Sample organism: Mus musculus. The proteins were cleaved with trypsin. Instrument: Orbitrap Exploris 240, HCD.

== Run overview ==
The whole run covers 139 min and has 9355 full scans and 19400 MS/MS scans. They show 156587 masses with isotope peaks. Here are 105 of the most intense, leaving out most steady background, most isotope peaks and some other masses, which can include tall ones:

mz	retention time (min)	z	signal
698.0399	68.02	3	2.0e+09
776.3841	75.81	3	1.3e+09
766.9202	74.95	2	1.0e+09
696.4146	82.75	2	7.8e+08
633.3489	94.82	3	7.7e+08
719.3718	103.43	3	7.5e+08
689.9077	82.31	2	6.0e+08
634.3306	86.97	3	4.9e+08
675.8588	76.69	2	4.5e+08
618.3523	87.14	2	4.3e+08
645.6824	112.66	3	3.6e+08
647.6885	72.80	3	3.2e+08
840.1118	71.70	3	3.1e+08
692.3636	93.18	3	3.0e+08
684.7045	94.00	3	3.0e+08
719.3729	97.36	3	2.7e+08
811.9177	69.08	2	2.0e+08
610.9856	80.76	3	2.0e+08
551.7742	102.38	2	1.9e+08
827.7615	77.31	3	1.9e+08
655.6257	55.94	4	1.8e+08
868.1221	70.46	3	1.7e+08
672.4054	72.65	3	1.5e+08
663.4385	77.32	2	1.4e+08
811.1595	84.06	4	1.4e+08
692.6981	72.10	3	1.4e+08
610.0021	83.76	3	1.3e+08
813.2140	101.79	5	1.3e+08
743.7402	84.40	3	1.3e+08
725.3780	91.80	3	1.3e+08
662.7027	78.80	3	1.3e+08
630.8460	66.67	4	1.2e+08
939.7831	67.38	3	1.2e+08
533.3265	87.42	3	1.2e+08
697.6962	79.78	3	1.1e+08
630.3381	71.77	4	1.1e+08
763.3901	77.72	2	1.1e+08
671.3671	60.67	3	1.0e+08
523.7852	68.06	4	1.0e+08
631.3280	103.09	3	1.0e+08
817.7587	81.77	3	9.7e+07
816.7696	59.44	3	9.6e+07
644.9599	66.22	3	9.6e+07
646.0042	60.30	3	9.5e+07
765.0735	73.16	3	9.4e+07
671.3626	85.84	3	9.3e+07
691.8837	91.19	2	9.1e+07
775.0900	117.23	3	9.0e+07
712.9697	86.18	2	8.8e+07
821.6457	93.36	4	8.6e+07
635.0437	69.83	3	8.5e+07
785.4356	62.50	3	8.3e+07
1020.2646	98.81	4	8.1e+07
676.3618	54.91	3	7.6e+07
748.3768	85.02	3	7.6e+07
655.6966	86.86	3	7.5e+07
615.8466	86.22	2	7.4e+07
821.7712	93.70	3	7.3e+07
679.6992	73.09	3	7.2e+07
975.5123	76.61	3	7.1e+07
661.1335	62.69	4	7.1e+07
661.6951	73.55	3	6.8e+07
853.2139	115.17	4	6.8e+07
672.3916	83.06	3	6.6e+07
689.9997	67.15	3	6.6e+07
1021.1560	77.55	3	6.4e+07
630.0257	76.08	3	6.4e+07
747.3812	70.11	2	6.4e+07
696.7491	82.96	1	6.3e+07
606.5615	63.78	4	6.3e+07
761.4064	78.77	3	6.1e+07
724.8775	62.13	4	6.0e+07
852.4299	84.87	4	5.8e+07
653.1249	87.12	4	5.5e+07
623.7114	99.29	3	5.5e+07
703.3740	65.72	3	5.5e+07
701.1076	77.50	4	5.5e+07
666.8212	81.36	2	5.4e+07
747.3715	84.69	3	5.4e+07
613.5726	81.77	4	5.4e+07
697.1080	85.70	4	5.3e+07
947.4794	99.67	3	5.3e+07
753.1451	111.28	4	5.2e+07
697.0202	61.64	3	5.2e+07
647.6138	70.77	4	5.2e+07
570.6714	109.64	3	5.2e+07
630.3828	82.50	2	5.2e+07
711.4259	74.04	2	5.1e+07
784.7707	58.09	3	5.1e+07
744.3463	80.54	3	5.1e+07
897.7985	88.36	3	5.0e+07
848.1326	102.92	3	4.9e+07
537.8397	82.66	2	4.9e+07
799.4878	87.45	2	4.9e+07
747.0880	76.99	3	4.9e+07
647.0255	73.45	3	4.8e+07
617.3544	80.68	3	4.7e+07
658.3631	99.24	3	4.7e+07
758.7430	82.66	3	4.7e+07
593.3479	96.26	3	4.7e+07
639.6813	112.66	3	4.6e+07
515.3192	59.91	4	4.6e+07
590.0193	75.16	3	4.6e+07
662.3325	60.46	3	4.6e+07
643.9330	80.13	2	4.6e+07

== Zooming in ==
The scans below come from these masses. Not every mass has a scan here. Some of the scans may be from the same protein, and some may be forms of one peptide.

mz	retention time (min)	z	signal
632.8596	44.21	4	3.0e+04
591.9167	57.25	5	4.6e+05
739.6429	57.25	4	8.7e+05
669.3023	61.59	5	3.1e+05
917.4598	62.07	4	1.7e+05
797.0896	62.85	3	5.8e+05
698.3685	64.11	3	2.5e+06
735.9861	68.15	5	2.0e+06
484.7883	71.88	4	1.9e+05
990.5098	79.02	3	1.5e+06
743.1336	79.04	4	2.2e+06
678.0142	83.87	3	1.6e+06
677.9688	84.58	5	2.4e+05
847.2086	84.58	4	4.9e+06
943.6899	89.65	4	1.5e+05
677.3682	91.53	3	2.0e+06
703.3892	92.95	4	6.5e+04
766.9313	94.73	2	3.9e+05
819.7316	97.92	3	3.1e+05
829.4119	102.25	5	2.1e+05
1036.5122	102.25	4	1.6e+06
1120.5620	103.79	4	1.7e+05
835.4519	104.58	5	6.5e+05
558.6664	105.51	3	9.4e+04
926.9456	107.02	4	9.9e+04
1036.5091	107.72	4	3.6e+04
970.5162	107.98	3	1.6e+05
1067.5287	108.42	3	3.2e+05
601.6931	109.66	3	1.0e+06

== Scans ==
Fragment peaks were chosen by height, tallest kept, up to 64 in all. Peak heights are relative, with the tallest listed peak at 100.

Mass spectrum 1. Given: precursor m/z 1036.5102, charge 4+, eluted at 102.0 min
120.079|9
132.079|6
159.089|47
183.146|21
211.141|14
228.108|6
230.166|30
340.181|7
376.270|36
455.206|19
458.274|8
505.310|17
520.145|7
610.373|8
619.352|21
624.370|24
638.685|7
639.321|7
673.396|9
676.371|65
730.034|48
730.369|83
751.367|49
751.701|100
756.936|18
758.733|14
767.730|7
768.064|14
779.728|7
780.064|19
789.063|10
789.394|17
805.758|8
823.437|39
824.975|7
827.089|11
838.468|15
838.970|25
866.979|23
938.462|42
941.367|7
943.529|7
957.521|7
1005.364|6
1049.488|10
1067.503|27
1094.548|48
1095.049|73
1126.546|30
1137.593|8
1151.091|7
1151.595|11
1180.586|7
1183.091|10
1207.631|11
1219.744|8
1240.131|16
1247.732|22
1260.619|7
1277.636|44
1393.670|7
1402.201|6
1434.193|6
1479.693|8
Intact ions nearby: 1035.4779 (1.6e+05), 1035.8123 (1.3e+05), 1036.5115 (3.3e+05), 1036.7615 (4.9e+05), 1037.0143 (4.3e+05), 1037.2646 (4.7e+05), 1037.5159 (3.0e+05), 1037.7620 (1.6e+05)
Candidate: [TMT6plex]-LDRFK[TMT6plex]EPPAYGPM[Oxidation]C[Carbamidomethyl]DILWSDPLEDFGNEK[TMT6plex], probability 99%
Assigned peaks: 120.079 imm. F | 159.089 imm. W | 183.146 internal-PL-CO | 211.141 internal-PL | 230.166 intact tag | 340.181 internal-PLE | 376.270 y1 | 455.206 internal-DPLE | 458.274 b2 | 505.310 y2 | 520.145 internal-PM[Oxidation]C[Carbamidomethyl]D | 619.352 y3 | 624.370 b6²⁺ | 639.321 y9²⁺ | 676.371 y4 | 751.367 b15³⁺ | 751.701 b15³⁺ isotope | 756.936 b9²⁺ | 789.063 b16³⁺ | 789.394 b16³⁺ isotope | 823.437 y5 | 838.468 b10²⁺ | 838.970 b10²⁺ isotope | 866.979 b11²⁺ | 938.462 y6 | 1049.488 y7-H2O | 1067.503 y7 | 1126.546 b15²⁺ | 1180.586 y8 | 1183.091 b16²⁺ | 1219.744 a6 | 1247.732 b6 | 1260.619 y9-NH3 | 1277.636 y9 | 1479.693 y11

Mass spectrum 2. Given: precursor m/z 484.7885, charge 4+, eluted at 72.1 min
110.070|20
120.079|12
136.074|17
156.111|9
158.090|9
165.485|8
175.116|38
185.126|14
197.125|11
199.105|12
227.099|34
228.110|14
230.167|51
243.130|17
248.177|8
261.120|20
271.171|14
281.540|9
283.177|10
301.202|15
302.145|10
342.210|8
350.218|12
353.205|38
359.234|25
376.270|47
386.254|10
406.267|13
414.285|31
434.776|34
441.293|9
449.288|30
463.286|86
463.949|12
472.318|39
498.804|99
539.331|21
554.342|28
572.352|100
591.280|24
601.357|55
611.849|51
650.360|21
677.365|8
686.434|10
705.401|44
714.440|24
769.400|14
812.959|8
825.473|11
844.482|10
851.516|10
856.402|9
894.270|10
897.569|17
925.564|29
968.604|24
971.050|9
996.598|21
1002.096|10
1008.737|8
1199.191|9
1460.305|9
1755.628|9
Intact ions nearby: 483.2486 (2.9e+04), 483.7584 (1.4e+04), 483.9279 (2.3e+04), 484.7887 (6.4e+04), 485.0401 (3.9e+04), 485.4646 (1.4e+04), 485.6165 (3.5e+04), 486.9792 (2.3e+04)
Candidate: [TMT6plex]-RALIAGGGAPEIELALR, probability 98%
Assigned peaks: 158.090 y1-NH3 | 175.116 y1 | 230.167 intact tag | 271.171 y2-NH3 | 342.210 y3-NH3 | 359.234 y3 | 406.267 b6²⁺ | 434.776 b7²⁺ | 463.286 b8²⁺ | 472.318 y4 | 498.804 b9²⁺ | 601.357 y5 | 611.849 b11²⁺ | 714.440 y6 | 825.473 y7-H2O | 851.516 b7-NH3 | 897.569 a8 | 925.564 b8 | 968.604 a9 | 996.598 b9

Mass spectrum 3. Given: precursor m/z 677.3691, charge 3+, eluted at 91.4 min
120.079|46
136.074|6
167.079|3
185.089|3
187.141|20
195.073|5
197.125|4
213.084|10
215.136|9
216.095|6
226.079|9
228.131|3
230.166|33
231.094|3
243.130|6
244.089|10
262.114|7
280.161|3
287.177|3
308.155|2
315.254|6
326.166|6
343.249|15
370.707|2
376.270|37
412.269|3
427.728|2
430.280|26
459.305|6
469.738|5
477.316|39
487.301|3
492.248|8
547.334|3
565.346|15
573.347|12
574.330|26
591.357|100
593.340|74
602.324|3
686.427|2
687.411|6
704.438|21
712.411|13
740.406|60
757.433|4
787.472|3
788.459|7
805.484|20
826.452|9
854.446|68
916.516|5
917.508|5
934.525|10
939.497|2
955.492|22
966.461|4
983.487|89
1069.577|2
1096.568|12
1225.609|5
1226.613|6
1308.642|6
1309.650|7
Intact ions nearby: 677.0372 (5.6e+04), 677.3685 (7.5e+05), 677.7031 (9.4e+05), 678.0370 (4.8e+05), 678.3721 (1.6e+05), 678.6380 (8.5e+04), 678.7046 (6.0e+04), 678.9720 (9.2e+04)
Candidate: [TMT6plex]-LSYFNELETINTK[TMT6plex], probability 99%
Assigned peaks: 120.079 imm. F | 136.074 imm. Y | 187.141 internal-TI-CO | 197.125 internal-TI-H2O | 213.084 internal-ET-H2O | 215.136 internal-TI | 216.095 internal-NT | 226.079 internal-NE-H2O | 228.131 internal-IN | 230.166 intact tag | 231.094 internal-ET | 243.130 internal-EL | 244.089 internal-NE | 262.114 internal-FN | 287.177 y3-H2O²⁺ | 315.254 a1 | 343.249 b1 | 376.270 y1 | 412.269 b2-H2O | 430.280 b2 | 459.305 y2-H2O | 477.316 y2 | 565.346 a3 | 573.347 y3-H2O | 574.330 y3-NH3 | 591.357 y3 | 593.340 b3 | 686.427 y4-H2O | 687.411 y4-NH3 | 704.438 y4 | 712.411 a4 | 740.406 b4 | 787.472 y5-H2O | 788.459 y5-NH3 | 805.484 y5 | 826.452 a5 | 854.446 b5 | 916.516 y6-H2O | 934.525 y6 | 955.492 a6 | 966.461 b6-NH3 | 983.487 b6 | 1096.568 b7 | 1225.609 b8 | 1226.613 b8 isotope | 1308.642 b9-H2O | 1309.650 b9-H2O isotope

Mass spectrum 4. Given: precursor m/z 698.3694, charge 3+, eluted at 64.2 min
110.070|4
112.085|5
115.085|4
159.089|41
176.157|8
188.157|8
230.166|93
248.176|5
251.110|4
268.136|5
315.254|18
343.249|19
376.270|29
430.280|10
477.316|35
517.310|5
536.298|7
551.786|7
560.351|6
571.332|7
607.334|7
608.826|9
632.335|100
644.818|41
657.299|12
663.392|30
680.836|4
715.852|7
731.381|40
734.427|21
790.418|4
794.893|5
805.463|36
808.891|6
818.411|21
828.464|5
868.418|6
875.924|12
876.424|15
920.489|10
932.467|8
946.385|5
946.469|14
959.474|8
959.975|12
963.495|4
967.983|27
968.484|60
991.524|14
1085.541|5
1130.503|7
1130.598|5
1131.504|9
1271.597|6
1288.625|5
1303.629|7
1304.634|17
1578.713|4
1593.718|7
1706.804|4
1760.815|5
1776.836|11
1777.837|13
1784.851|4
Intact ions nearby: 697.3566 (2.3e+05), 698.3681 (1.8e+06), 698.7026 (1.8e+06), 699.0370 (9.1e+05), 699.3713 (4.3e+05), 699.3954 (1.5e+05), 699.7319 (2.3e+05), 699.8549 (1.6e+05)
Candidate: [TMT6plex]-ISSDWQRADAAWTK[TMT6plex], probability 99%
Assigned peaks: 112.085 imm. R-NH3 | 159.089 imm. W | 230.166 intact tag | 315.254 a1 | 343.249 b1 | 376.270 y1 | 430.280 b2 | 477.316 y2 | 517.310 b3 | 551.786 b7²⁺ | 632.335 b4 | 644.818 b9²⁺ | 663.392 y3 | 715.852 b11²⁺ | 731.381 y10²⁺ | 734.427 y4 | 790.418 a5 | 805.463 y5 | 808.891 b12²⁺ | 818.411 b5 | 875.924 y13²⁺ | 876.424 y13²⁺ isotope | 920.489 y6 | 946.469 b6 | 991.524 y7 | 1085.541 b7-NH3 | 1130.598 y8-NH3 | 1271.597 b9-NH3 | 1288.625 b9

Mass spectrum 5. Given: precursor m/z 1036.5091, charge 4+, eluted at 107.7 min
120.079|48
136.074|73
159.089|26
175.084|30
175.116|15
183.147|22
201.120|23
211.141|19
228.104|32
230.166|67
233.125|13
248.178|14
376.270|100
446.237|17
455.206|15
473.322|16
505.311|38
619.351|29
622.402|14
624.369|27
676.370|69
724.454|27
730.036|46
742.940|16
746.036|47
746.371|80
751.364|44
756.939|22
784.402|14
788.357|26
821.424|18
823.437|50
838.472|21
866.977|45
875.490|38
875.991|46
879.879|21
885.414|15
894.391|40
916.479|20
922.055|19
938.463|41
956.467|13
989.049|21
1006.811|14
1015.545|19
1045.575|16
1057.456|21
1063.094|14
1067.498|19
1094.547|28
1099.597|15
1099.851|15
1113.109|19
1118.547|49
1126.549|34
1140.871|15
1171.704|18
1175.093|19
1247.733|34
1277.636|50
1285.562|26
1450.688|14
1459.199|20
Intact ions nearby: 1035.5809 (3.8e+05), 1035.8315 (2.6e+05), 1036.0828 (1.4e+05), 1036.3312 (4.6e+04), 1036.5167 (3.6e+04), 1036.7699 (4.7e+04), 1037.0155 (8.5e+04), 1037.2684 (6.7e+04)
The same precursor as scan 1, but 6 min later. Shared peaks include scan 1's y1, y2, y3, y4, y5, y6, y7 and y9.
Candidate: [TMT6plex]-LDRFK[TMT6plex]EPPAYGPM[Oxidation]C[Carbamidomethyl]DILWSDPLEDFGNEK[TMT6plex], probability 90%
Assigned peaks: 120.079 imm. F | 136.074 imm. Y | 159.089 imm. W | 230.166 intact tag | 376.270 y1 | 455.206 internal-DPLE | 505.311 y2 | 619.351 y3 | 624.369 b6²⁺ | 676.370 y4 | 751.364 b15³⁺ | 756.939 b9²⁺ | 823.437 y5 | 838.472 b10²⁺ | 866.977 b11²⁺ | 938.463 y6 | 1067.498 y7 | 1126.549 b15²⁺ | 1247.733 b6 | 1277.636 y9

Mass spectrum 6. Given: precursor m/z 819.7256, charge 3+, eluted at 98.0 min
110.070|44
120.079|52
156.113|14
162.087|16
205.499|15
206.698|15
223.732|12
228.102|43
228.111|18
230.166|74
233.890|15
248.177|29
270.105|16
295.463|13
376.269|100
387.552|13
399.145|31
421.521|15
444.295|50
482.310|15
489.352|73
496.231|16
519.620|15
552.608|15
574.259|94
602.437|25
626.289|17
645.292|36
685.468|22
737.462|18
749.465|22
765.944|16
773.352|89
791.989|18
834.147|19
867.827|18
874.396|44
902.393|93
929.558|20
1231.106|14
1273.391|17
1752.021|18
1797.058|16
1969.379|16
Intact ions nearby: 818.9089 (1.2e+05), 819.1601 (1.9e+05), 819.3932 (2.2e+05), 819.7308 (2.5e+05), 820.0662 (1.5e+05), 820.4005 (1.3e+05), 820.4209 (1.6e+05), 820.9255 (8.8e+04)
Candidate: [TMT6plex]-GDGDAQEPGDEFFNM[Oxidation]LIK[TMT6plex], probability 90%
Assigned peaks: 120.079 imm. F | 230.166 intact tag | 270.105 internal-PGD | 376.269 y1 | 399.145 internal-EPGD | 489.352 y2 | 574.259 b4 | 602.437 y3 | 645.292 b5 | 685.468 y4-CH4SO | 749.465 y4 | 773.352 b6 | 874.396 a7 | 902.393 b7

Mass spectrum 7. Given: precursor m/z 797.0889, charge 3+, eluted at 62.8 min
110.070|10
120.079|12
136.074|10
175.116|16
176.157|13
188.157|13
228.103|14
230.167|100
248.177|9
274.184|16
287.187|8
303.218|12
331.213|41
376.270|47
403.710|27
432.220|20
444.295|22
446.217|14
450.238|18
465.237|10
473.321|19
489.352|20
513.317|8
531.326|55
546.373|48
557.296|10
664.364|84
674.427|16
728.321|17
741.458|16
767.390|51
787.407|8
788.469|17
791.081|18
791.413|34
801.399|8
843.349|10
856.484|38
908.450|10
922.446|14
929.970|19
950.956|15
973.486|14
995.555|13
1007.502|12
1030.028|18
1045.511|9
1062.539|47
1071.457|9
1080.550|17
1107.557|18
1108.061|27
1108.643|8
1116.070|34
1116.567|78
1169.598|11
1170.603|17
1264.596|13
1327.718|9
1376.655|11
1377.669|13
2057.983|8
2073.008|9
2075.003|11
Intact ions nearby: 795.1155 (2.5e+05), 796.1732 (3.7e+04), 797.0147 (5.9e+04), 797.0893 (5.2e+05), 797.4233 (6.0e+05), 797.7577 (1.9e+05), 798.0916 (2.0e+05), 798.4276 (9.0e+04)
Candidate: [TMT6plex]-TLSPLDRLSDC[Carbamidomethyl]NNQGLK[TMT6plex], probability 99%
Assigned peaks: 230.167 intact tag | 303.218 a1 | 331.213 b1 | 376.270 y1 | 444.295 b2 | 489.352 y2 | 513.317 b3-H2O | 531.326 b3 | 546.373 y3 | 664.364 b10²⁺ | 674.427 y4 | 741.458 b5 | 767.390 y11²⁺ | 788.469 y5 | 791.081 p-H2O³⁺ | 791.413 p-NH3³⁺ | 801.399 b12²⁺ | 856.484 b6 | 922.446 b14²⁺ | 929.970 y14²⁺ | 950.956 b15²⁺ | 973.486 y15²⁺ | 995.555 b7-NH3 | 1007.502 b16²⁺ | 1030.028 y16²⁺ | 1045.511 y7-NH3 | 1062.539 y7 | 1108.643 b8-NH3 | 1264.596 y9 | 1327.718 b10 | 1377.669 y10

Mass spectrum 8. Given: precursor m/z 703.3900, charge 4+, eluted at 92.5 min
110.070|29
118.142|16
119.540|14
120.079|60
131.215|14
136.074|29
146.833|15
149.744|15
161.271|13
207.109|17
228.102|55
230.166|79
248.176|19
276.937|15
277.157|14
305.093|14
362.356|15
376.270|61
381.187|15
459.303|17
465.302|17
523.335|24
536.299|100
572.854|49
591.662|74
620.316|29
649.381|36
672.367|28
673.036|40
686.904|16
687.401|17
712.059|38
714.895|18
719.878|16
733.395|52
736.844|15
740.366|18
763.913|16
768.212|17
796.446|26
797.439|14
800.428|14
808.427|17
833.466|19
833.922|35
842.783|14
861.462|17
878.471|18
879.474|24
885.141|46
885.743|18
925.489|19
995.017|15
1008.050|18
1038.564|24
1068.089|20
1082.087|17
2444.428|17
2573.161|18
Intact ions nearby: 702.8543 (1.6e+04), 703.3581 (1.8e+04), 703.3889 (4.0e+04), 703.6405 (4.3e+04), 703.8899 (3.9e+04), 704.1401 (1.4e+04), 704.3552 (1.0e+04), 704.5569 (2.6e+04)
Candidate: [TMT6plex]-IMVVK[TMT6plex]DVEREDIEFIC[Carbamidomethyl]K[TMT6plex], probability 99%
Assigned peaks: 120.079 imm. F | 230.166 intact tag | 376.270 y1 | 536.299 y2 | 572.854 b6²⁺ | 591.662 b11³⁺ | 649.381 y3 | 672.367 b13³⁺ | 686.904 b8²⁺ | 687.401 b8²⁺ isotope | 719.878 y9²⁺ | 796.446 y4 | 833.922 y11²⁺ | 878.471 b11-NH3²⁺ | 925.489 y5 | 1008.050 b13²⁺ | 1038.564 y6

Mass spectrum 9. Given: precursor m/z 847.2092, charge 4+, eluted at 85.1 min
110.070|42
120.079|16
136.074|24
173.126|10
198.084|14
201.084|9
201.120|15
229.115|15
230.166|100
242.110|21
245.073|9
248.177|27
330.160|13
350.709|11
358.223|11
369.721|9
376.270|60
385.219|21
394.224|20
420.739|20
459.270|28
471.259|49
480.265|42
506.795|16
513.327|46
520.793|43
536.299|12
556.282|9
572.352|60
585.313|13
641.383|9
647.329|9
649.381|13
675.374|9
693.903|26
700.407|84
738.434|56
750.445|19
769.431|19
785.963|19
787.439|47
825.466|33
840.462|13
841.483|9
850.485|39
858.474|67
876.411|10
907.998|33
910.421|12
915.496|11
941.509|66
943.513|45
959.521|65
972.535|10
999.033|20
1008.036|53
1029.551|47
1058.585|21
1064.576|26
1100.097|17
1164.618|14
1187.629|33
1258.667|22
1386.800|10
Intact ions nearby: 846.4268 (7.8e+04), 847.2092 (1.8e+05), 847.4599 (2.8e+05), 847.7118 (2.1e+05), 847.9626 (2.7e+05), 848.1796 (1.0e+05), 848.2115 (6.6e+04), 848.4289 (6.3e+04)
Candidate: [TMT6plex]-QTLQSATVEAIEADEAIK[TMT6plex]GFSPQHK[TMT6plex], probability 99%
Assigned peaks: 110.070 imm. H | 120.079 imm. F | 173.126 internal-TV-CO | 201.084 internal-EA | 201.120 internal-TV | 229.115 internal-VE | 230.166 intact tag | 245.073 internal-DE | 330.160 internal-TVE | 358.223 b1 | 369.721 y4²⁺ | 376.270 y1 | 459.270 b2 | 513.327 y2 | 572.352 b3 | 641.383 y3 | 649.381 internal-K[TMT6plex]GFS | 693.903 y8²⁺ | 700.407 b4 | 738.434 y4 | 750.445 y9²⁺ | 769.431 b5-H2O | 785.963 y10²⁺ | 787.439 b5 | 825.466 y5 | 840.462 b6-H2O | 841.483 y11-H2O²⁺ | 850.485 y11²⁺ | 858.474 b6 | 907.998 y12²⁺ | 941.509 b7-H2O | 943.513 y13²⁺ | 959.521 b7 | 972.535 y6 | 999.033 y14-H2O²⁺ | 1008.036 y14²⁺ | 1029.551 y7 | 1058.585 b8 | 1064.576 y15²⁺ | 1100.097 y16²⁺ | 1164.618 y17²⁺ | 1187.629 b9 | 1258.667 b10 | 1386.800 y8

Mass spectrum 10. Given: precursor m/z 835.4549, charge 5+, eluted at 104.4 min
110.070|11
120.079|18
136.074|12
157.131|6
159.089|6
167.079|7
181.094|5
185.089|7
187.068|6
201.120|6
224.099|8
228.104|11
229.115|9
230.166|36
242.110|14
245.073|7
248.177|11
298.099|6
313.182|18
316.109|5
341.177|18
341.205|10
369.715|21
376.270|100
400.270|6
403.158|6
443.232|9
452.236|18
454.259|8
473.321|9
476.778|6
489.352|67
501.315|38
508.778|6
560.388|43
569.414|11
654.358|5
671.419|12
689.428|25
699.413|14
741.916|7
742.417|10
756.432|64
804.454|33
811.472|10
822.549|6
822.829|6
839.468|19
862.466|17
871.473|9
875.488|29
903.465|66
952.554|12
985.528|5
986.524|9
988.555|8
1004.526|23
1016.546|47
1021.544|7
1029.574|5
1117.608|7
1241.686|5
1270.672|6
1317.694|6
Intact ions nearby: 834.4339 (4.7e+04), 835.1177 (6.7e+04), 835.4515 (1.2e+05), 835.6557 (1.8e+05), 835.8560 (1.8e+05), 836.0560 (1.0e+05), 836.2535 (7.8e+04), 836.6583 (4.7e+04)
Candidate: [TMT6plex]-GLTPTGM[Oxidation]LPSGVLSGGK[TMT6plex]QTLQSATVEAIEADEAIK[TMT6plex], probability 90%
Assigned peaks: 167.079 internal-PS-H2O | 185.089 internal-PS | 187.068 internal-AD | 201.120 internal-LS | 224.099 internal-PSG-H2O | 229.115 internal-VE | 230.166 intact tag | 242.110 internal-PSG | 245.073 internal-DE | 298.099 internal-EAD-H2O | 316.109 internal-EAD | 341.177 internal-PSGV | 376.270 y1 | 400.270 b2 | 403.158 internal-PTGM[Oxidation] | 454.259 internal-PSGVL | 473.321 a3 | 489.352 y2 | 501.315 b3 | 560.388 y3 | 671.419 y4-H2O | 689.428 y4 | 699.413 b5 | 756.432 b6 | 804.454 y5 | 839.468 b7-CH4SO | 875.488 y6 | 903.465 b7 | 952.554 b8-CH4SO | 986.524 y7-H2O | 988.555 a8 | 1004.526 y7 | 1016.546 b8 | 1117.608 y8 | 1317.694 y10

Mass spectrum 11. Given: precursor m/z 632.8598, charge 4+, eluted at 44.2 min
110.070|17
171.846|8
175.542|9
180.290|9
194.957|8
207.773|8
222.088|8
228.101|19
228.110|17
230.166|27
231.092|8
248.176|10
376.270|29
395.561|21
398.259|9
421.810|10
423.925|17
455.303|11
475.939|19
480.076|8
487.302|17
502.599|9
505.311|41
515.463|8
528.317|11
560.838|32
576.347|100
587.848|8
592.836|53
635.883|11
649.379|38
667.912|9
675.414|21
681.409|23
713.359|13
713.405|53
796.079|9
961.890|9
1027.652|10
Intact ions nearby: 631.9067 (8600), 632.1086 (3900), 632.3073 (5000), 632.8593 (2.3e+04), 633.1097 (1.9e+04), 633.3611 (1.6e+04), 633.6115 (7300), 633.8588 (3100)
Candidate: [TMT6plex]-K[TMT6plex]AHLM[Oxidation]EIQVNGGTVAEK[TMT6plex], probability 99%
Assigned peaks: 110.070 imm. H | 230.166 intact tag | 376.270 y1 | 395.561 b6³⁺ | 398.259 b3²⁺ | 475.939 b8³⁺ | 487.302 y2-H2O | 505.311 y2 | 528.317 b5²⁺ | 576.347 y3 | 592.836 b6²⁺ | 649.379 b7²⁺ | 675.414 y4 | 713.405 b8²⁺

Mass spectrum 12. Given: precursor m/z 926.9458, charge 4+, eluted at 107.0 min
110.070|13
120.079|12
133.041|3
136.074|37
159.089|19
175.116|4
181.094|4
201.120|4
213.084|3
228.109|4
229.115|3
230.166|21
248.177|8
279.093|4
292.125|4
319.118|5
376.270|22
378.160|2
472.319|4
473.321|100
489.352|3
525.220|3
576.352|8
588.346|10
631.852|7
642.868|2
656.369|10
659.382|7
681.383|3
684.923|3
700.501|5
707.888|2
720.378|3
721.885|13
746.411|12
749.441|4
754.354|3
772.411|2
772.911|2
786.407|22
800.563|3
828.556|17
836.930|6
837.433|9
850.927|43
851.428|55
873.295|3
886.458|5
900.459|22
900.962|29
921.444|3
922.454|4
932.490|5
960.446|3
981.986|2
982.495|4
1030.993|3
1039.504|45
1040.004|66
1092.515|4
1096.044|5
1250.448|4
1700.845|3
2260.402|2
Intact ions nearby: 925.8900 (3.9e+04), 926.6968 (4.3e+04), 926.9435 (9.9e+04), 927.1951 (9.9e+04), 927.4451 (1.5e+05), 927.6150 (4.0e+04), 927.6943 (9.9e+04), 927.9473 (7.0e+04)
Candidate: [TMT6plex]-LK[TMT6plex]QPPEC[Carbamidomethyl]MEEVYDLMYQC[Carbamidomethyl]WSADPK[TMT6plex], probability 99%
Assigned peaks: 133.041 imm. C(cam) | 136.074 imm. Y | 159.089 imm. W | 201.120 internal-EV-CO | 213.084 internal-DP | 229.115 internal-EV | 230.166 intact tag | 279.093 internal-YD | 292.125 internal-YQ | 376.270 y1 | 378.160 internal-VYD | 473.321 y2 | 576.352 b6²⁺ | 588.346 y3 | 656.369 b7²⁺ | 659.382 y4 | 700.501 b2 | 721.885 b8²⁺ | 746.411 y5 | 786.407 b9²⁺ | 800.563 a3 | 828.556 b3 | 850.927 b10²⁺ | 851.428 b10²⁺ isotope | 900.459 b11²⁺ | 900.962 b11²⁺ isotope | 932.490 y6 | 981.986 b12²⁺ | 982.495 b12²⁺ isotope | 1030.993 b13-NH3²⁺ | 1039.504 b13²⁺ | 1040.004 b13²⁺ isotope | 1092.515 y7 | 1096.044 b14²⁺ | 1700.845 b10

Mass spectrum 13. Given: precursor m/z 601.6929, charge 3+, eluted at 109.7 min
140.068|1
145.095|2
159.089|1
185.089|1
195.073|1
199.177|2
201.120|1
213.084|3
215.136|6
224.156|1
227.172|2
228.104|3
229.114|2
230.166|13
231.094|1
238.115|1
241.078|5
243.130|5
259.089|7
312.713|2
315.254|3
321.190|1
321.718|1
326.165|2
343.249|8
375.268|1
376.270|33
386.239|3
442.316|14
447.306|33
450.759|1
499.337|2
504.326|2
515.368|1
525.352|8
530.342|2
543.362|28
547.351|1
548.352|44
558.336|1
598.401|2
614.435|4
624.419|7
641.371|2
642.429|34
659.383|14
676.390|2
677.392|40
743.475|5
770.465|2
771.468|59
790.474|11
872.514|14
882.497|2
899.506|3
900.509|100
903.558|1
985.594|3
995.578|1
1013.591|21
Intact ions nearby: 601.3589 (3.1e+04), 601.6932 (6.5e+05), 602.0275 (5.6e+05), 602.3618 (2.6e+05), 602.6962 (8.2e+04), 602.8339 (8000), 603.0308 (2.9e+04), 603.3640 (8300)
Candidate: [TMT6plex]-LVTVEELLETAK[TMT6plex], probability 99%
Assigned peaks: 199.177 internal-LL-CO | 201.120 internal-VT | 213.084 internal-ET-H2O | 215.136 internal-EL-CO | 224.156 y2²⁺ | 227.172 internal-LL | 229.114 internal-VE | 230.166 intact tag | 231.094 internal-ET | 241.078 internal-EE-H2O | 243.130 internal-EL | 259.089 internal-EE | 315.254 a1 | 343.249 b1 | 376.270 y1 | 442.316 b2 | 447.306 y2 | 515.368 a3 | 525.352 b3-H2O | 530.342 y3-H2O | 543.362 b3 | 548.352 y3 | 614.435 a4 | 624.419 b4-H2O | 642.429 b4 | 659.383 y4-H2O | 677.392 y4 | 743.475 a5 | 771.468 b5 | 790.474 y5 | 872.514 a6 | 882.497 b6-H2O | 900.509 b6 | 903.558 y6 | 985.594 a7 | 995.578 b7-H2O | 1013.591 b7

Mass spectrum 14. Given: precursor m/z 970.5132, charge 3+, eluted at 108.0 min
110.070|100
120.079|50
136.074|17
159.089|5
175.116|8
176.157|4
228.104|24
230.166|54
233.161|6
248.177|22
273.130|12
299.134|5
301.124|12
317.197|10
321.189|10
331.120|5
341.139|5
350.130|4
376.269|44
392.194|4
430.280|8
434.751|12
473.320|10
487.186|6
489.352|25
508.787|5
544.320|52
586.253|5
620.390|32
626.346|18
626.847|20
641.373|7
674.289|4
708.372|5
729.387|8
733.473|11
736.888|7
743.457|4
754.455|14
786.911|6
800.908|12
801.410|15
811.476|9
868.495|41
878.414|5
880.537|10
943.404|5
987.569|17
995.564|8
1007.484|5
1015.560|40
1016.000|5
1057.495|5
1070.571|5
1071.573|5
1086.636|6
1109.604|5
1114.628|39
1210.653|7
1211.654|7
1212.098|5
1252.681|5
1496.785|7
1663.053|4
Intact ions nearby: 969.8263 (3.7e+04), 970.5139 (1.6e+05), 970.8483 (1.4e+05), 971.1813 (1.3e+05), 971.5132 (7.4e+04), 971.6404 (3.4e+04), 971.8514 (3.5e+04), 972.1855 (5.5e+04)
Candidate: [TMT6plex]-SINPLGGFVHYGEVTNDFIMLK[TMT6plex], probability 99%
Assigned peaks: 110.070 imm. H | 120.079 imm. F | 136.074 imm. Y | 230.166 intact tag | 273.130 internal-HY-CO | 301.124 internal-HY | 317.197 b1 | 331.120 internal-TND | 350.130 internal-YGE | 376.269 y1 | 392.194 internal-FIM | 430.280 b2 | 487.186 internal-HYGE | 489.352 y2 | 544.320 b3 | 620.390 y3 | 626.346 b10²⁺ | 626.847 b10²⁺ isotope | 641.373 b4 | 733.473 y4 | 754.455 b5 | 800.908 b13²⁺ | 801.410 b13²⁺ isotope | 811.476 b6 | 868.495 b7 | 880.537 y5 | 987.569 a8 | 995.564 y6 | 1015.560 b8 | 1086.636 a9 | 1109.604 y7 | 1114.628 b9 | 1210.653 y8 | 1211.654 y8 isotope

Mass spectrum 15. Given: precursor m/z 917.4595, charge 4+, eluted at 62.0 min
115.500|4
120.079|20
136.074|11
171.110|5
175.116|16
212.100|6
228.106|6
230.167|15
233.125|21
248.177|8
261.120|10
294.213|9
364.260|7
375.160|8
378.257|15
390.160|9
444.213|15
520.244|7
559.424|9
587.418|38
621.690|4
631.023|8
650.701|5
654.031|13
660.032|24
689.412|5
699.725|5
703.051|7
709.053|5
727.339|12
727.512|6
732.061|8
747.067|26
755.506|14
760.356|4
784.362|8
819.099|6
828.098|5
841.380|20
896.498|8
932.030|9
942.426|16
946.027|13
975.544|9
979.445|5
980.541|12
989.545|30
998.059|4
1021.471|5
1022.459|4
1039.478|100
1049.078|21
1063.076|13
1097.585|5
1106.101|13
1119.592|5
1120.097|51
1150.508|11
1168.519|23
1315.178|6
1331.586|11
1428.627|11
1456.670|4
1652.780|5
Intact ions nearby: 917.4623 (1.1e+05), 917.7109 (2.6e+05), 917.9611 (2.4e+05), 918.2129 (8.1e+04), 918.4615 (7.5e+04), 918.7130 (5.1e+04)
Candidate: [TMT6plex]-K[TMT6plex]PAPPQGSRPESTVSFNPYEPTGGPWGPDR, probability 99%
Assigned peaks: 120.079 imm. F | 136.074 imm. Y | 175.116 y1 | 212.100 internal-NP | 230.167 intact tag | 233.125 internal-PY-CO | 261.120 internal-PY | 294.213 b1²⁺ | 375.160 internal-NPY | 378.257 b3²⁺ | 390.160 internal-PYE | 444.213 y4 | 520.244 y10²⁺ | 559.424 a1 | 587.418 b1 | 631.023 b14³⁺ | 660.032 b15³⁺ | 689.412 b9²⁺ | 709.053 b16³⁺ | 727.339 y6 | 727.512 a3 | 747.067 b17³⁺ | 755.506 b3 | 784.362 y7 | 841.380 y8 | 896.498 b13²⁺ | 942.426 y9 | 946.027 b14²⁺ | 980.541 b15-H2O²⁺ | 989.545 b15²⁺ | 1021.471 y10-H2O | 1022.459 y10-NH3 | 1039.478 y10 | 1063.076 b16²⁺ | 1120.097 b17²⁺ | 1150.508 y11-H2O | 1168.519 y11 | 1331.586 y12 | 1428.627 y13 | 1456.670 y27²⁺

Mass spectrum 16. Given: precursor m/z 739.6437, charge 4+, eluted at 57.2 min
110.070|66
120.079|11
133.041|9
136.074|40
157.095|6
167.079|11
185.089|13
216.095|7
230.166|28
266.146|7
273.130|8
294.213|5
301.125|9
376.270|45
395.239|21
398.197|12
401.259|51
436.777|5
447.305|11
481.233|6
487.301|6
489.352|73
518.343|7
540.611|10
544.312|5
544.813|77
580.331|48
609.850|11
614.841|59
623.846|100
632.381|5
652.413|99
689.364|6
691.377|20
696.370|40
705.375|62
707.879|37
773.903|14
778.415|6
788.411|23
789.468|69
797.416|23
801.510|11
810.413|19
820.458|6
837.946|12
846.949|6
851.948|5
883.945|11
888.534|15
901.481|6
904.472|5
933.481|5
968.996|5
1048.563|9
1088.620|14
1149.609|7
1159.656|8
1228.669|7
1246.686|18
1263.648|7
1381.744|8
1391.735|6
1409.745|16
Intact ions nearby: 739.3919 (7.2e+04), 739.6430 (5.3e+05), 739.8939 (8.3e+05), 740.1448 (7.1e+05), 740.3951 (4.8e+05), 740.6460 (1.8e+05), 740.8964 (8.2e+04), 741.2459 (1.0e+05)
Candidate: [TMT6plex]-K[TMT6plex]VDATDASYPSVNTC[Carbamidomethyl]VHYLK[TMT6plex], probability 99%
Assigned peaks: 110.070 imm. H | 133.041 imm. C(cam) | 136.074 imm. Y | 157.095 internal-PS-CO | 167.079 internal-PS-H2O | 185.089 internal-PS | 216.095 internal-NT | 230.166 intact tag | 273.130 internal-HY-CO | 294.213 b1²⁺ | 301.125 internal-HY | 376.270 y1 | 395.239 y4²⁺ | 398.197 internal-PSVN | 401.259 b3²⁺ | 436.777 b4²⁺ | 487.301 b5²⁺ | 489.352 y2 | 544.813 b6²⁺ | 580.331 b7²⁺ | 614.841 b8-H2O²⁺ | 623.846 b8²⁺ | 652.413 y3 | 696.370 b9-H2O²⁺ | 705.375 b9²⁺ | 773.903 y11²⁺ | 788.411 b11-H2O²⁺ | 789.468 y4 | 797.416 b11²⁺ | 801.510 b3 | 837.946 b12-H2O²⁺ | 846.949 b12²⁺ | 888.534 y5 | 1048.563 y6 | 1088.620 b6 | 1149.609 y7 | 1159.656 b7 | 1228.669 b8-H2O | 1246.686 b8 | 1263.648 y8 | 1381.744 a9 | 1391.735 b9-H2O | 1409.745 b9

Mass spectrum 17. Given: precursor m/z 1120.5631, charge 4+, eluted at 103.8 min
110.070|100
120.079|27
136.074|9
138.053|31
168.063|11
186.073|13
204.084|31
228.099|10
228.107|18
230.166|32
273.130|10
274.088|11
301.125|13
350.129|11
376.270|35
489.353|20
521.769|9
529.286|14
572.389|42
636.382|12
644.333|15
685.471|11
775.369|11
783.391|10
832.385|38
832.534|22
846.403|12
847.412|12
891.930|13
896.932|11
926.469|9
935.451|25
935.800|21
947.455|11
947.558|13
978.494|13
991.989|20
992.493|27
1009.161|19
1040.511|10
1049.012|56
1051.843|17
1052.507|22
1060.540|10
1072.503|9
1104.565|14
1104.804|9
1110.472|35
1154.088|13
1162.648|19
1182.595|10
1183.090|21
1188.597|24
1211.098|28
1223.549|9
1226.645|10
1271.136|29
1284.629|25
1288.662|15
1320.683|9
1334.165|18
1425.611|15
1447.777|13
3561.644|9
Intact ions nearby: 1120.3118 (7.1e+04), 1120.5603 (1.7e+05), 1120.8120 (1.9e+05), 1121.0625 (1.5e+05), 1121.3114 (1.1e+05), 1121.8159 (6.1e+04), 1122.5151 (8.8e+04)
Candidate: [TMT6plex]-NNASTDYDLSDK[TMT6plex]SINPLGGFVHYGEVTNDFIM[Oxidation]LK[TMT6plex] selected as M+1, probability 90%
Assigned peaks: 110.070 imm. H | 120.079 imm. F | 136.074 imm. Y | 230.166 intact tag | 273.130 internal-HY-CO | 301.125 internal-HY | 350.129 internal-YGE | 376.270 y1 | 489.353 y2 | 529.286 b3 | 572.389 y3-CH4SO | 636.382 y3 | 685.471 y4-CH4SO | 832.385 b6 | 832.534 y5-CH4SO | 891.930 b12²⁺ | 935.451 b13²⁺ | 947.558 y6-CH4SO | 991.989 b14²⁺ | 992.493 b14²⁺ isotope | 1049.012 b15²⁺ | 1051.843 b25³⁺ | 1110.472 b8 | 1154.088 b17²⁺ | 1162.648 y8-CH4SO | 1182.595 b18²⁺ | 1183.090 y19-NH3²⁺ | 1211.098 b19²⁺ | 1223.549 b9 | 1226.645 y8 | 1284.629 b20²⁺ | 1334.165 b21²⁺ | 1425.611 b11 | 1447.777 y11-CH4SO

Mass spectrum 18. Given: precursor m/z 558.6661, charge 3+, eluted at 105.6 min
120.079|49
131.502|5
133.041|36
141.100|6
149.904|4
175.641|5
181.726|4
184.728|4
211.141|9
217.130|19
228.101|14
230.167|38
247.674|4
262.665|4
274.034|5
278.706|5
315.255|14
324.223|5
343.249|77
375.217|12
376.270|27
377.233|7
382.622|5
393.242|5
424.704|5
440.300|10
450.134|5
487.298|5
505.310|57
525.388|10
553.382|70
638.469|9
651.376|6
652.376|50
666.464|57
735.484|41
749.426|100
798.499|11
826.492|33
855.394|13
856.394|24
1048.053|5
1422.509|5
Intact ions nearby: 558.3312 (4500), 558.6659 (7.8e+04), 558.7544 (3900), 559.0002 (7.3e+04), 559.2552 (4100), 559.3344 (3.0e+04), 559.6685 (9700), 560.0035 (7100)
Candidate: [TMT6plex]-IPLLC[Carbamidomethyl]VPFEK[TMT6plex], probability 99%
Assigned peaks: 120.079 imm. F | 133.041 imm. C(cam) | 211.141 internal-PL | 230.167 intact tag | 315.255 a1 | 324.223 internal-PLL | 343.249 b1 | 375.217 y4²⁺ | 376.270 y1 | 440.300 b2 | 487.298 y2-H2O | 505.310 y2 | 525.388 a3 | 553.382 b3 | 638.469 a4 | 652.376 y3 | 666.464 b4 | 749.426 y4 | 798.499 a5 | 826.492 b5

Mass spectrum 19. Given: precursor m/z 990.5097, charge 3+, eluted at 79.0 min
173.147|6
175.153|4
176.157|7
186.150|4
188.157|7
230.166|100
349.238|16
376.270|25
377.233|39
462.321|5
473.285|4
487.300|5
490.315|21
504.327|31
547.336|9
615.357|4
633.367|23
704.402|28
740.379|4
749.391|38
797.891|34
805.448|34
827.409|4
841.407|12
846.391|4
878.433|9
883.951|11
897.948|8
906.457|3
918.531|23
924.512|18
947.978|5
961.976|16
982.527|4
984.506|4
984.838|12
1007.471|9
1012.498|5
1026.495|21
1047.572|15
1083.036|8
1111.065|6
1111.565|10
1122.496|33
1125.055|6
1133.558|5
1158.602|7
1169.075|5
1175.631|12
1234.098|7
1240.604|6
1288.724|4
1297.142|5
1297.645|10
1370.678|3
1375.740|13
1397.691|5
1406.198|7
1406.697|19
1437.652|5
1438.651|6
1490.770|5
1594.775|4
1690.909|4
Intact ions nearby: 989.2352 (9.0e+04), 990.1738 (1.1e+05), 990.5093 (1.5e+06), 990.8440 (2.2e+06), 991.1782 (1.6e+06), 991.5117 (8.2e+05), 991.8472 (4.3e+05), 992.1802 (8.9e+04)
Candidate: [TMT6plex]-FLGSDEEDK[TMT6plex]DSLQELTAEQK[TMT6plex], probability 99%
Assigned peaks: 230.166 intact tag | 349.238 a1 | 376.270 y1 | 377.233 b1 | 462.321 a2 | 473.285 internal-DK[TMT6plex] | 487.300 y2-NH3 | 490.315 b2 | 504.327 y2 | 547.336 b3 | 615.357 y3-H2O | 633.367 y3 | 704.402 y4 | 740.379 b9²⁺ | 749.391 b5 | 797.891 b10²⁺ | 805.448 y5 | 827.409 y18³⁺ | 841.407 b11²⁺ | 878.433 b6 | 897.948 b12²⁺ | 918.531 y6 | 924.512 y12²⁺ | 961.976 b13²⁺ | 984.506 p-H2O³⁺ | 984.838 p-NH3³⁺ | 1007.471 b7 | 1026.495 b14²⁺ | 1047.572 y7 | 1083.036 b15²⁺ | 1111.065 y15²⁺ | 1111.565 y15²⁺ isotope | 1122.496 b8 | 1125.055 b16-NH3²⁺ | 1133.558 b16²⁺ | 1158.602 y8-NH3 | 1169.075 b17²⁺ | 1175.631 y8 | 1240.604 y18²⁺ | 1297.142 y19²⁺ | 1297.645 y19²⁺ isotope | 1375.740 y10 | 1490.770 y11 | 1594.775 b10

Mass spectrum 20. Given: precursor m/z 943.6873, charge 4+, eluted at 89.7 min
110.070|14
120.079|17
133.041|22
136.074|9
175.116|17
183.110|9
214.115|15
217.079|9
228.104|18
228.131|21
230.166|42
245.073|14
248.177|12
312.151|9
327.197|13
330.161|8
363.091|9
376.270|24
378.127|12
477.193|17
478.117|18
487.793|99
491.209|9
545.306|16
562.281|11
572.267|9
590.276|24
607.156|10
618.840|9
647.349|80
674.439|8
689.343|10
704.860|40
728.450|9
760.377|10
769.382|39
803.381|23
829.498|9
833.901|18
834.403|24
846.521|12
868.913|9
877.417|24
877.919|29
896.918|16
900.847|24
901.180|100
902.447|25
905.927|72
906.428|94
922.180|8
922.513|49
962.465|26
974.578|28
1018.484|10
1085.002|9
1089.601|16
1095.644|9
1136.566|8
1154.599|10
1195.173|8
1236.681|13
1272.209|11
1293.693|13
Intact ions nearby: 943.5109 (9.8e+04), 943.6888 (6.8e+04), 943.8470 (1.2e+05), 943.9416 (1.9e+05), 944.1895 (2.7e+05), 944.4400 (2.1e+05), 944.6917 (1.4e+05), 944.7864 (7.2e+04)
Candidate: VTEM[Oxidation]LVNVLNIC[Carbamidomethyl]SDDELGSEEDGFDGATAAARK[TMT6plex], probability 99%
Assigned peaks: 120.079 imm. F | 133.041 imm. C(cam) | 183.110 b2-H2O | 214.115 internal-VN | 217.079 internal-SE | 228.131 internal-LN | 230.166 intact tag | 245.073 internal-DE | 312.151 b3-H2O | 327.197 internal-LVN | 330.161 b3 | 363.091 internal-C[Carbamidomethyl]SD | 376.270 y1 | 378.127 internal-TEM[Oxidation] | 477.193 b4 | 478.117 internal-C[Carbamidomethyl]SDD | 487.793 y8²⁺ | 491.209 internal-TEM[Oxidation]L | 545.306 y9²⁺ | 562.281 a5 | 572.267 b5-H2O | 590.276 b5 | 618.840 y10²⁺ | 647.349 y11²⁺ | 674.439 y4 | 689.343 b6 | 704.860 y12²⁺ | 728.450 y5-NH3 | 760.377 y13-H2O²⁺ | 769.382 y13²⁺ | 803.381 b7 | 829.498 y6-NH3 | 833.901 y14²⁺ | 834.403 y14²⁺ isotope | 846.521 y6 | 877.417 y15²⁺ | 877.919 y15²⁺ isotope | 896.918 y16-H2O²⁺ | 902.447 b8 | 905.927 y16²⁺ | 906.428 y16²⁺ isotope | 962.465 y17²⁺ | 974.578 y8 | 1018.484 y18-NH3²⁺ | 1089.601 y9 | 1293.693 y11

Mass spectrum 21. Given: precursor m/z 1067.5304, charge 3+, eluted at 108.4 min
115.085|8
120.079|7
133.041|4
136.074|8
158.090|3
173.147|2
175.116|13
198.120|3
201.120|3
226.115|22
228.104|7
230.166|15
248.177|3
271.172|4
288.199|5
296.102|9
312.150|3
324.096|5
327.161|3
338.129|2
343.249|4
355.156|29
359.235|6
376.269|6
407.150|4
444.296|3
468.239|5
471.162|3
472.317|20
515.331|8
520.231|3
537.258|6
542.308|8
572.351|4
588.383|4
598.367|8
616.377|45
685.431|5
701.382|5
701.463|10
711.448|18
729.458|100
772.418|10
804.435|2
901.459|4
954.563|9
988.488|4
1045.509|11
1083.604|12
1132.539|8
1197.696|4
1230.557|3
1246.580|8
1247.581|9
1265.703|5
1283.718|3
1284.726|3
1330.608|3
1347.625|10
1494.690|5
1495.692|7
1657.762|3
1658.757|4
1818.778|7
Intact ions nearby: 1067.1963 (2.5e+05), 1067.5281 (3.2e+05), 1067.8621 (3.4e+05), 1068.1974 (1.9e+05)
Candidate: [TMT6plex]-LTATLPQELSVC[Carbamidomethyl]YFTNSGSEANDLALR selected as M+1, probability 99%
Assigned peaks: 120.079 imm. F | 133.041 imm. C(cam) | 136.074 imm. Y | 158.090 y1-NH3 | 175.116 y1 | 198.120 internal-PQ-CO | 201.120 internal-LS | 226.115 internal-PQ | 230.166 intact tag | 271.172 y2-NH3 | 288.199 y2 | 296.102 internal-C[Carbamidomethyl]Y-CO | 324.096 internal-C[Carbamidomethyl]Y | 343.249 b1 | 355.156 internal-PQE | 359.235 y3 | 444.296 b2 | 468.239 internal-LPQE | 471.162 internal-C[Carbamidomethyl]YF | 472.317 y4 | 515.331 b3 | 588.383 a4 | 598.367 b4-H2O | 616.377 b4 | 701.382 y6 | 701.463 a5 | 711.448 b5-H2O | 729.458 b5 | 772.418 y7 | 901.459 y8 | 954.563 b7 | 988.488 y9 | 1045.509 y10 | 1083.604 b8 | 1132.539 y11 | 1246.580 y12 | 1247.581 y12 isotope | 1265.703 b10-H2O | 1283.718 b10 | 1284.726 b10 isotope | 1330.608 y13-NH3 | 1347.625 y13 | 1494.690 y14 | 1495.692 y14 isotope | 1657.762 y15 | 1658.757 y15 isotope

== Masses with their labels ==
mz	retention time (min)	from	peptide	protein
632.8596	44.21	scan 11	[TMT6plex]-K[TMT6plex]AHLM[Oxidation]EIQVNGGTVAEK[TMT6plex]	Rpl3
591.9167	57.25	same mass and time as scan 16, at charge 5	[TMT6plex]-K[TMT6plex]VDATDASYPSVNTC[Carbamidomethyl]VHYLK[TMT6plex]	Hectd1
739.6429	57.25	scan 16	[TMT6plex]-K[TMT6plex]VDATDASYPSVNTC[Carbamidomethyl]VHYLK[TMT6plex]	Hectd1
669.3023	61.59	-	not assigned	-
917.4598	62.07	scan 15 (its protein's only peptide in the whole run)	[TMT6plex]-K[TMT6plex]PAPPQGSRPESTVSFNPYEPTGGPWGPDR	Syk (rests on one peptide)
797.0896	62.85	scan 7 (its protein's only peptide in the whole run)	[TMT6plex]-TLSPLDRLSDC[Carbamidomethyl]NNQGLK[TMT6plex]	Rnf157 (rests on one peptide)
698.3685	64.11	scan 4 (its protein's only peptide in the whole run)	[TMT6plex]-ISSDWQRADAAWTK[TMT6plex]	Lrpprc (rests on one peptide)
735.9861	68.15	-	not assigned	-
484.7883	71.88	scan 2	[TMT6plex]-RALIAGGGAPEIELALR	Cct4
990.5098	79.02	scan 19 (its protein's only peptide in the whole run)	[TMT6plex]-FLGSDEEDK[TMT6plex]DSLQELTAEQK[TMT6plex]	Nup88 (rests on one peptide)
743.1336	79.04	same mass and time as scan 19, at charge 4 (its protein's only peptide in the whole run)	[TMT6plex]-FLGSDEEDK[TMT6plex]DSLQELTAEQK[TMT6plex]	Nup88 (rests on one peptide)
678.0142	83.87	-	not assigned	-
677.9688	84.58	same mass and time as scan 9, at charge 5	[TMT6plex]-QTLQSATVEAIEADEAIK[TMT6plex]GFSPQHK[TMT6plex]	Ppp3ca
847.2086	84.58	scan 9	[TMT6plex]-QTLQSATVEAIEADEAIK[TMT6plex]GFSPQHK[TMT6plex]	Ppp3ca
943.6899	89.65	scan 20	VTEM[Oxidation]LVNVLNIC[Carbamidomethyl]SDDELGSEEDGFDGATAAARK[TMT6plex]	Ppp3ca
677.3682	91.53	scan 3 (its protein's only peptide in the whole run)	[TMT6plex]-LSYFNELETINTK[TMT6plex]	Cog3 (rests on one peptide)
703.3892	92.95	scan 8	[TMT6plex]-IMVVK[TMT6plex]DVEREDIEFIC[Carbamidomethyl]K[TMT6plex]	Cct4
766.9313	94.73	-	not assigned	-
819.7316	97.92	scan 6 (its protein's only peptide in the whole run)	[TMT6plex]-GDGDAQEPGDEFFNM[Oxidation]LIK[TMT6plex]	Gpsm1 (rests on one peptide)
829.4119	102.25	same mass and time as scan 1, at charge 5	[TMT6plex]-LDRFK[TMT6plex]EPPAYGPM[Oxidation]C[Carbamidomethyl]DILWSDPLEDFGNEK[TMT6plex]	Ppp3ca
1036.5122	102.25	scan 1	[TMT6plex]-LDRFK[TMT6plex]EPPAYGPM[Oxidation]C[Carbamidomethyl]DILWSDPLEDFGNEK[TMT6plex]	Ppp3ca
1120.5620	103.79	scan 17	[TMT6plex]-NNASTDYDLSDK[TMT6plex]SINPLGGFVHYGEVTNDFIM[Oxidation]LK[TMT6plex] selected as M+1	Rpl3
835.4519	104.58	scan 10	[TMT6plex]-GLTPTGM[Oxidation]LPSGVLSGGK[TMT6plex]QTLQSATVEAIEADEAIK[TMT6plex]	Ppp3ca
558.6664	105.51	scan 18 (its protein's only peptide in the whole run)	[TMT6plex]-IPLLC[Carbamidomethyl]VPFEK[TMT6plex]	Trappc9 (rests on one peptide)
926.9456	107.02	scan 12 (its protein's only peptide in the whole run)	[TMT6plex]-LK[TMT6plex]QPPEC[Carbamidomethyl]MEEVYDLMYQC[Carbamidomethyl]WSADPK[TMT6plex]	Tyro3 (rests on one peptide)
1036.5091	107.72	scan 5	[TMT6plex]-LDRFK[TMT6plex]EPPAYGPM[Oxidation]C[Carbamidomethyl]DILWSDPLEDFGNEK[TMT6plex]	Ppp3ca
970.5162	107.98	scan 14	[TMT6plex]-SINPLGGFVHYGEVTNDFIMLK[TMT6plex]	Rpl3
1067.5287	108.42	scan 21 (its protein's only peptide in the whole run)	[TMT6plex]-LTATLPQELSVC[Carbamidomethyl]YFTNSGSEANDLALR selected as M+1	Etnppl (rests on one peptide)
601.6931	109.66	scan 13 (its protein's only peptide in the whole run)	[TMT6plex]-LVTVEELLETAK[TMT6plex]	Tcp11l1 (rests on one peptide)

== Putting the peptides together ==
- Scans 1, 5, 9, 10 and 20: 4 peptides of Protein phosphatase 3 catalytic subunit alpha (Ppp3ca, P63328). These scans cover residues 215-243, 361-393 and 425-466 of its 521 residues.
- Scans 2 and 8: 2 peptides of T-complex protein 1 subunit delta (Cct4, P80315). These scans cover residues 322-338 and 419-435 of its 539 residues.
- Scans 11, 14 and 17: 3 peptides of Large ribosomal subunit protein uL3 (Rpl3, P27659). These scans cover residues 177-193 and 301-334 of its 403 residues.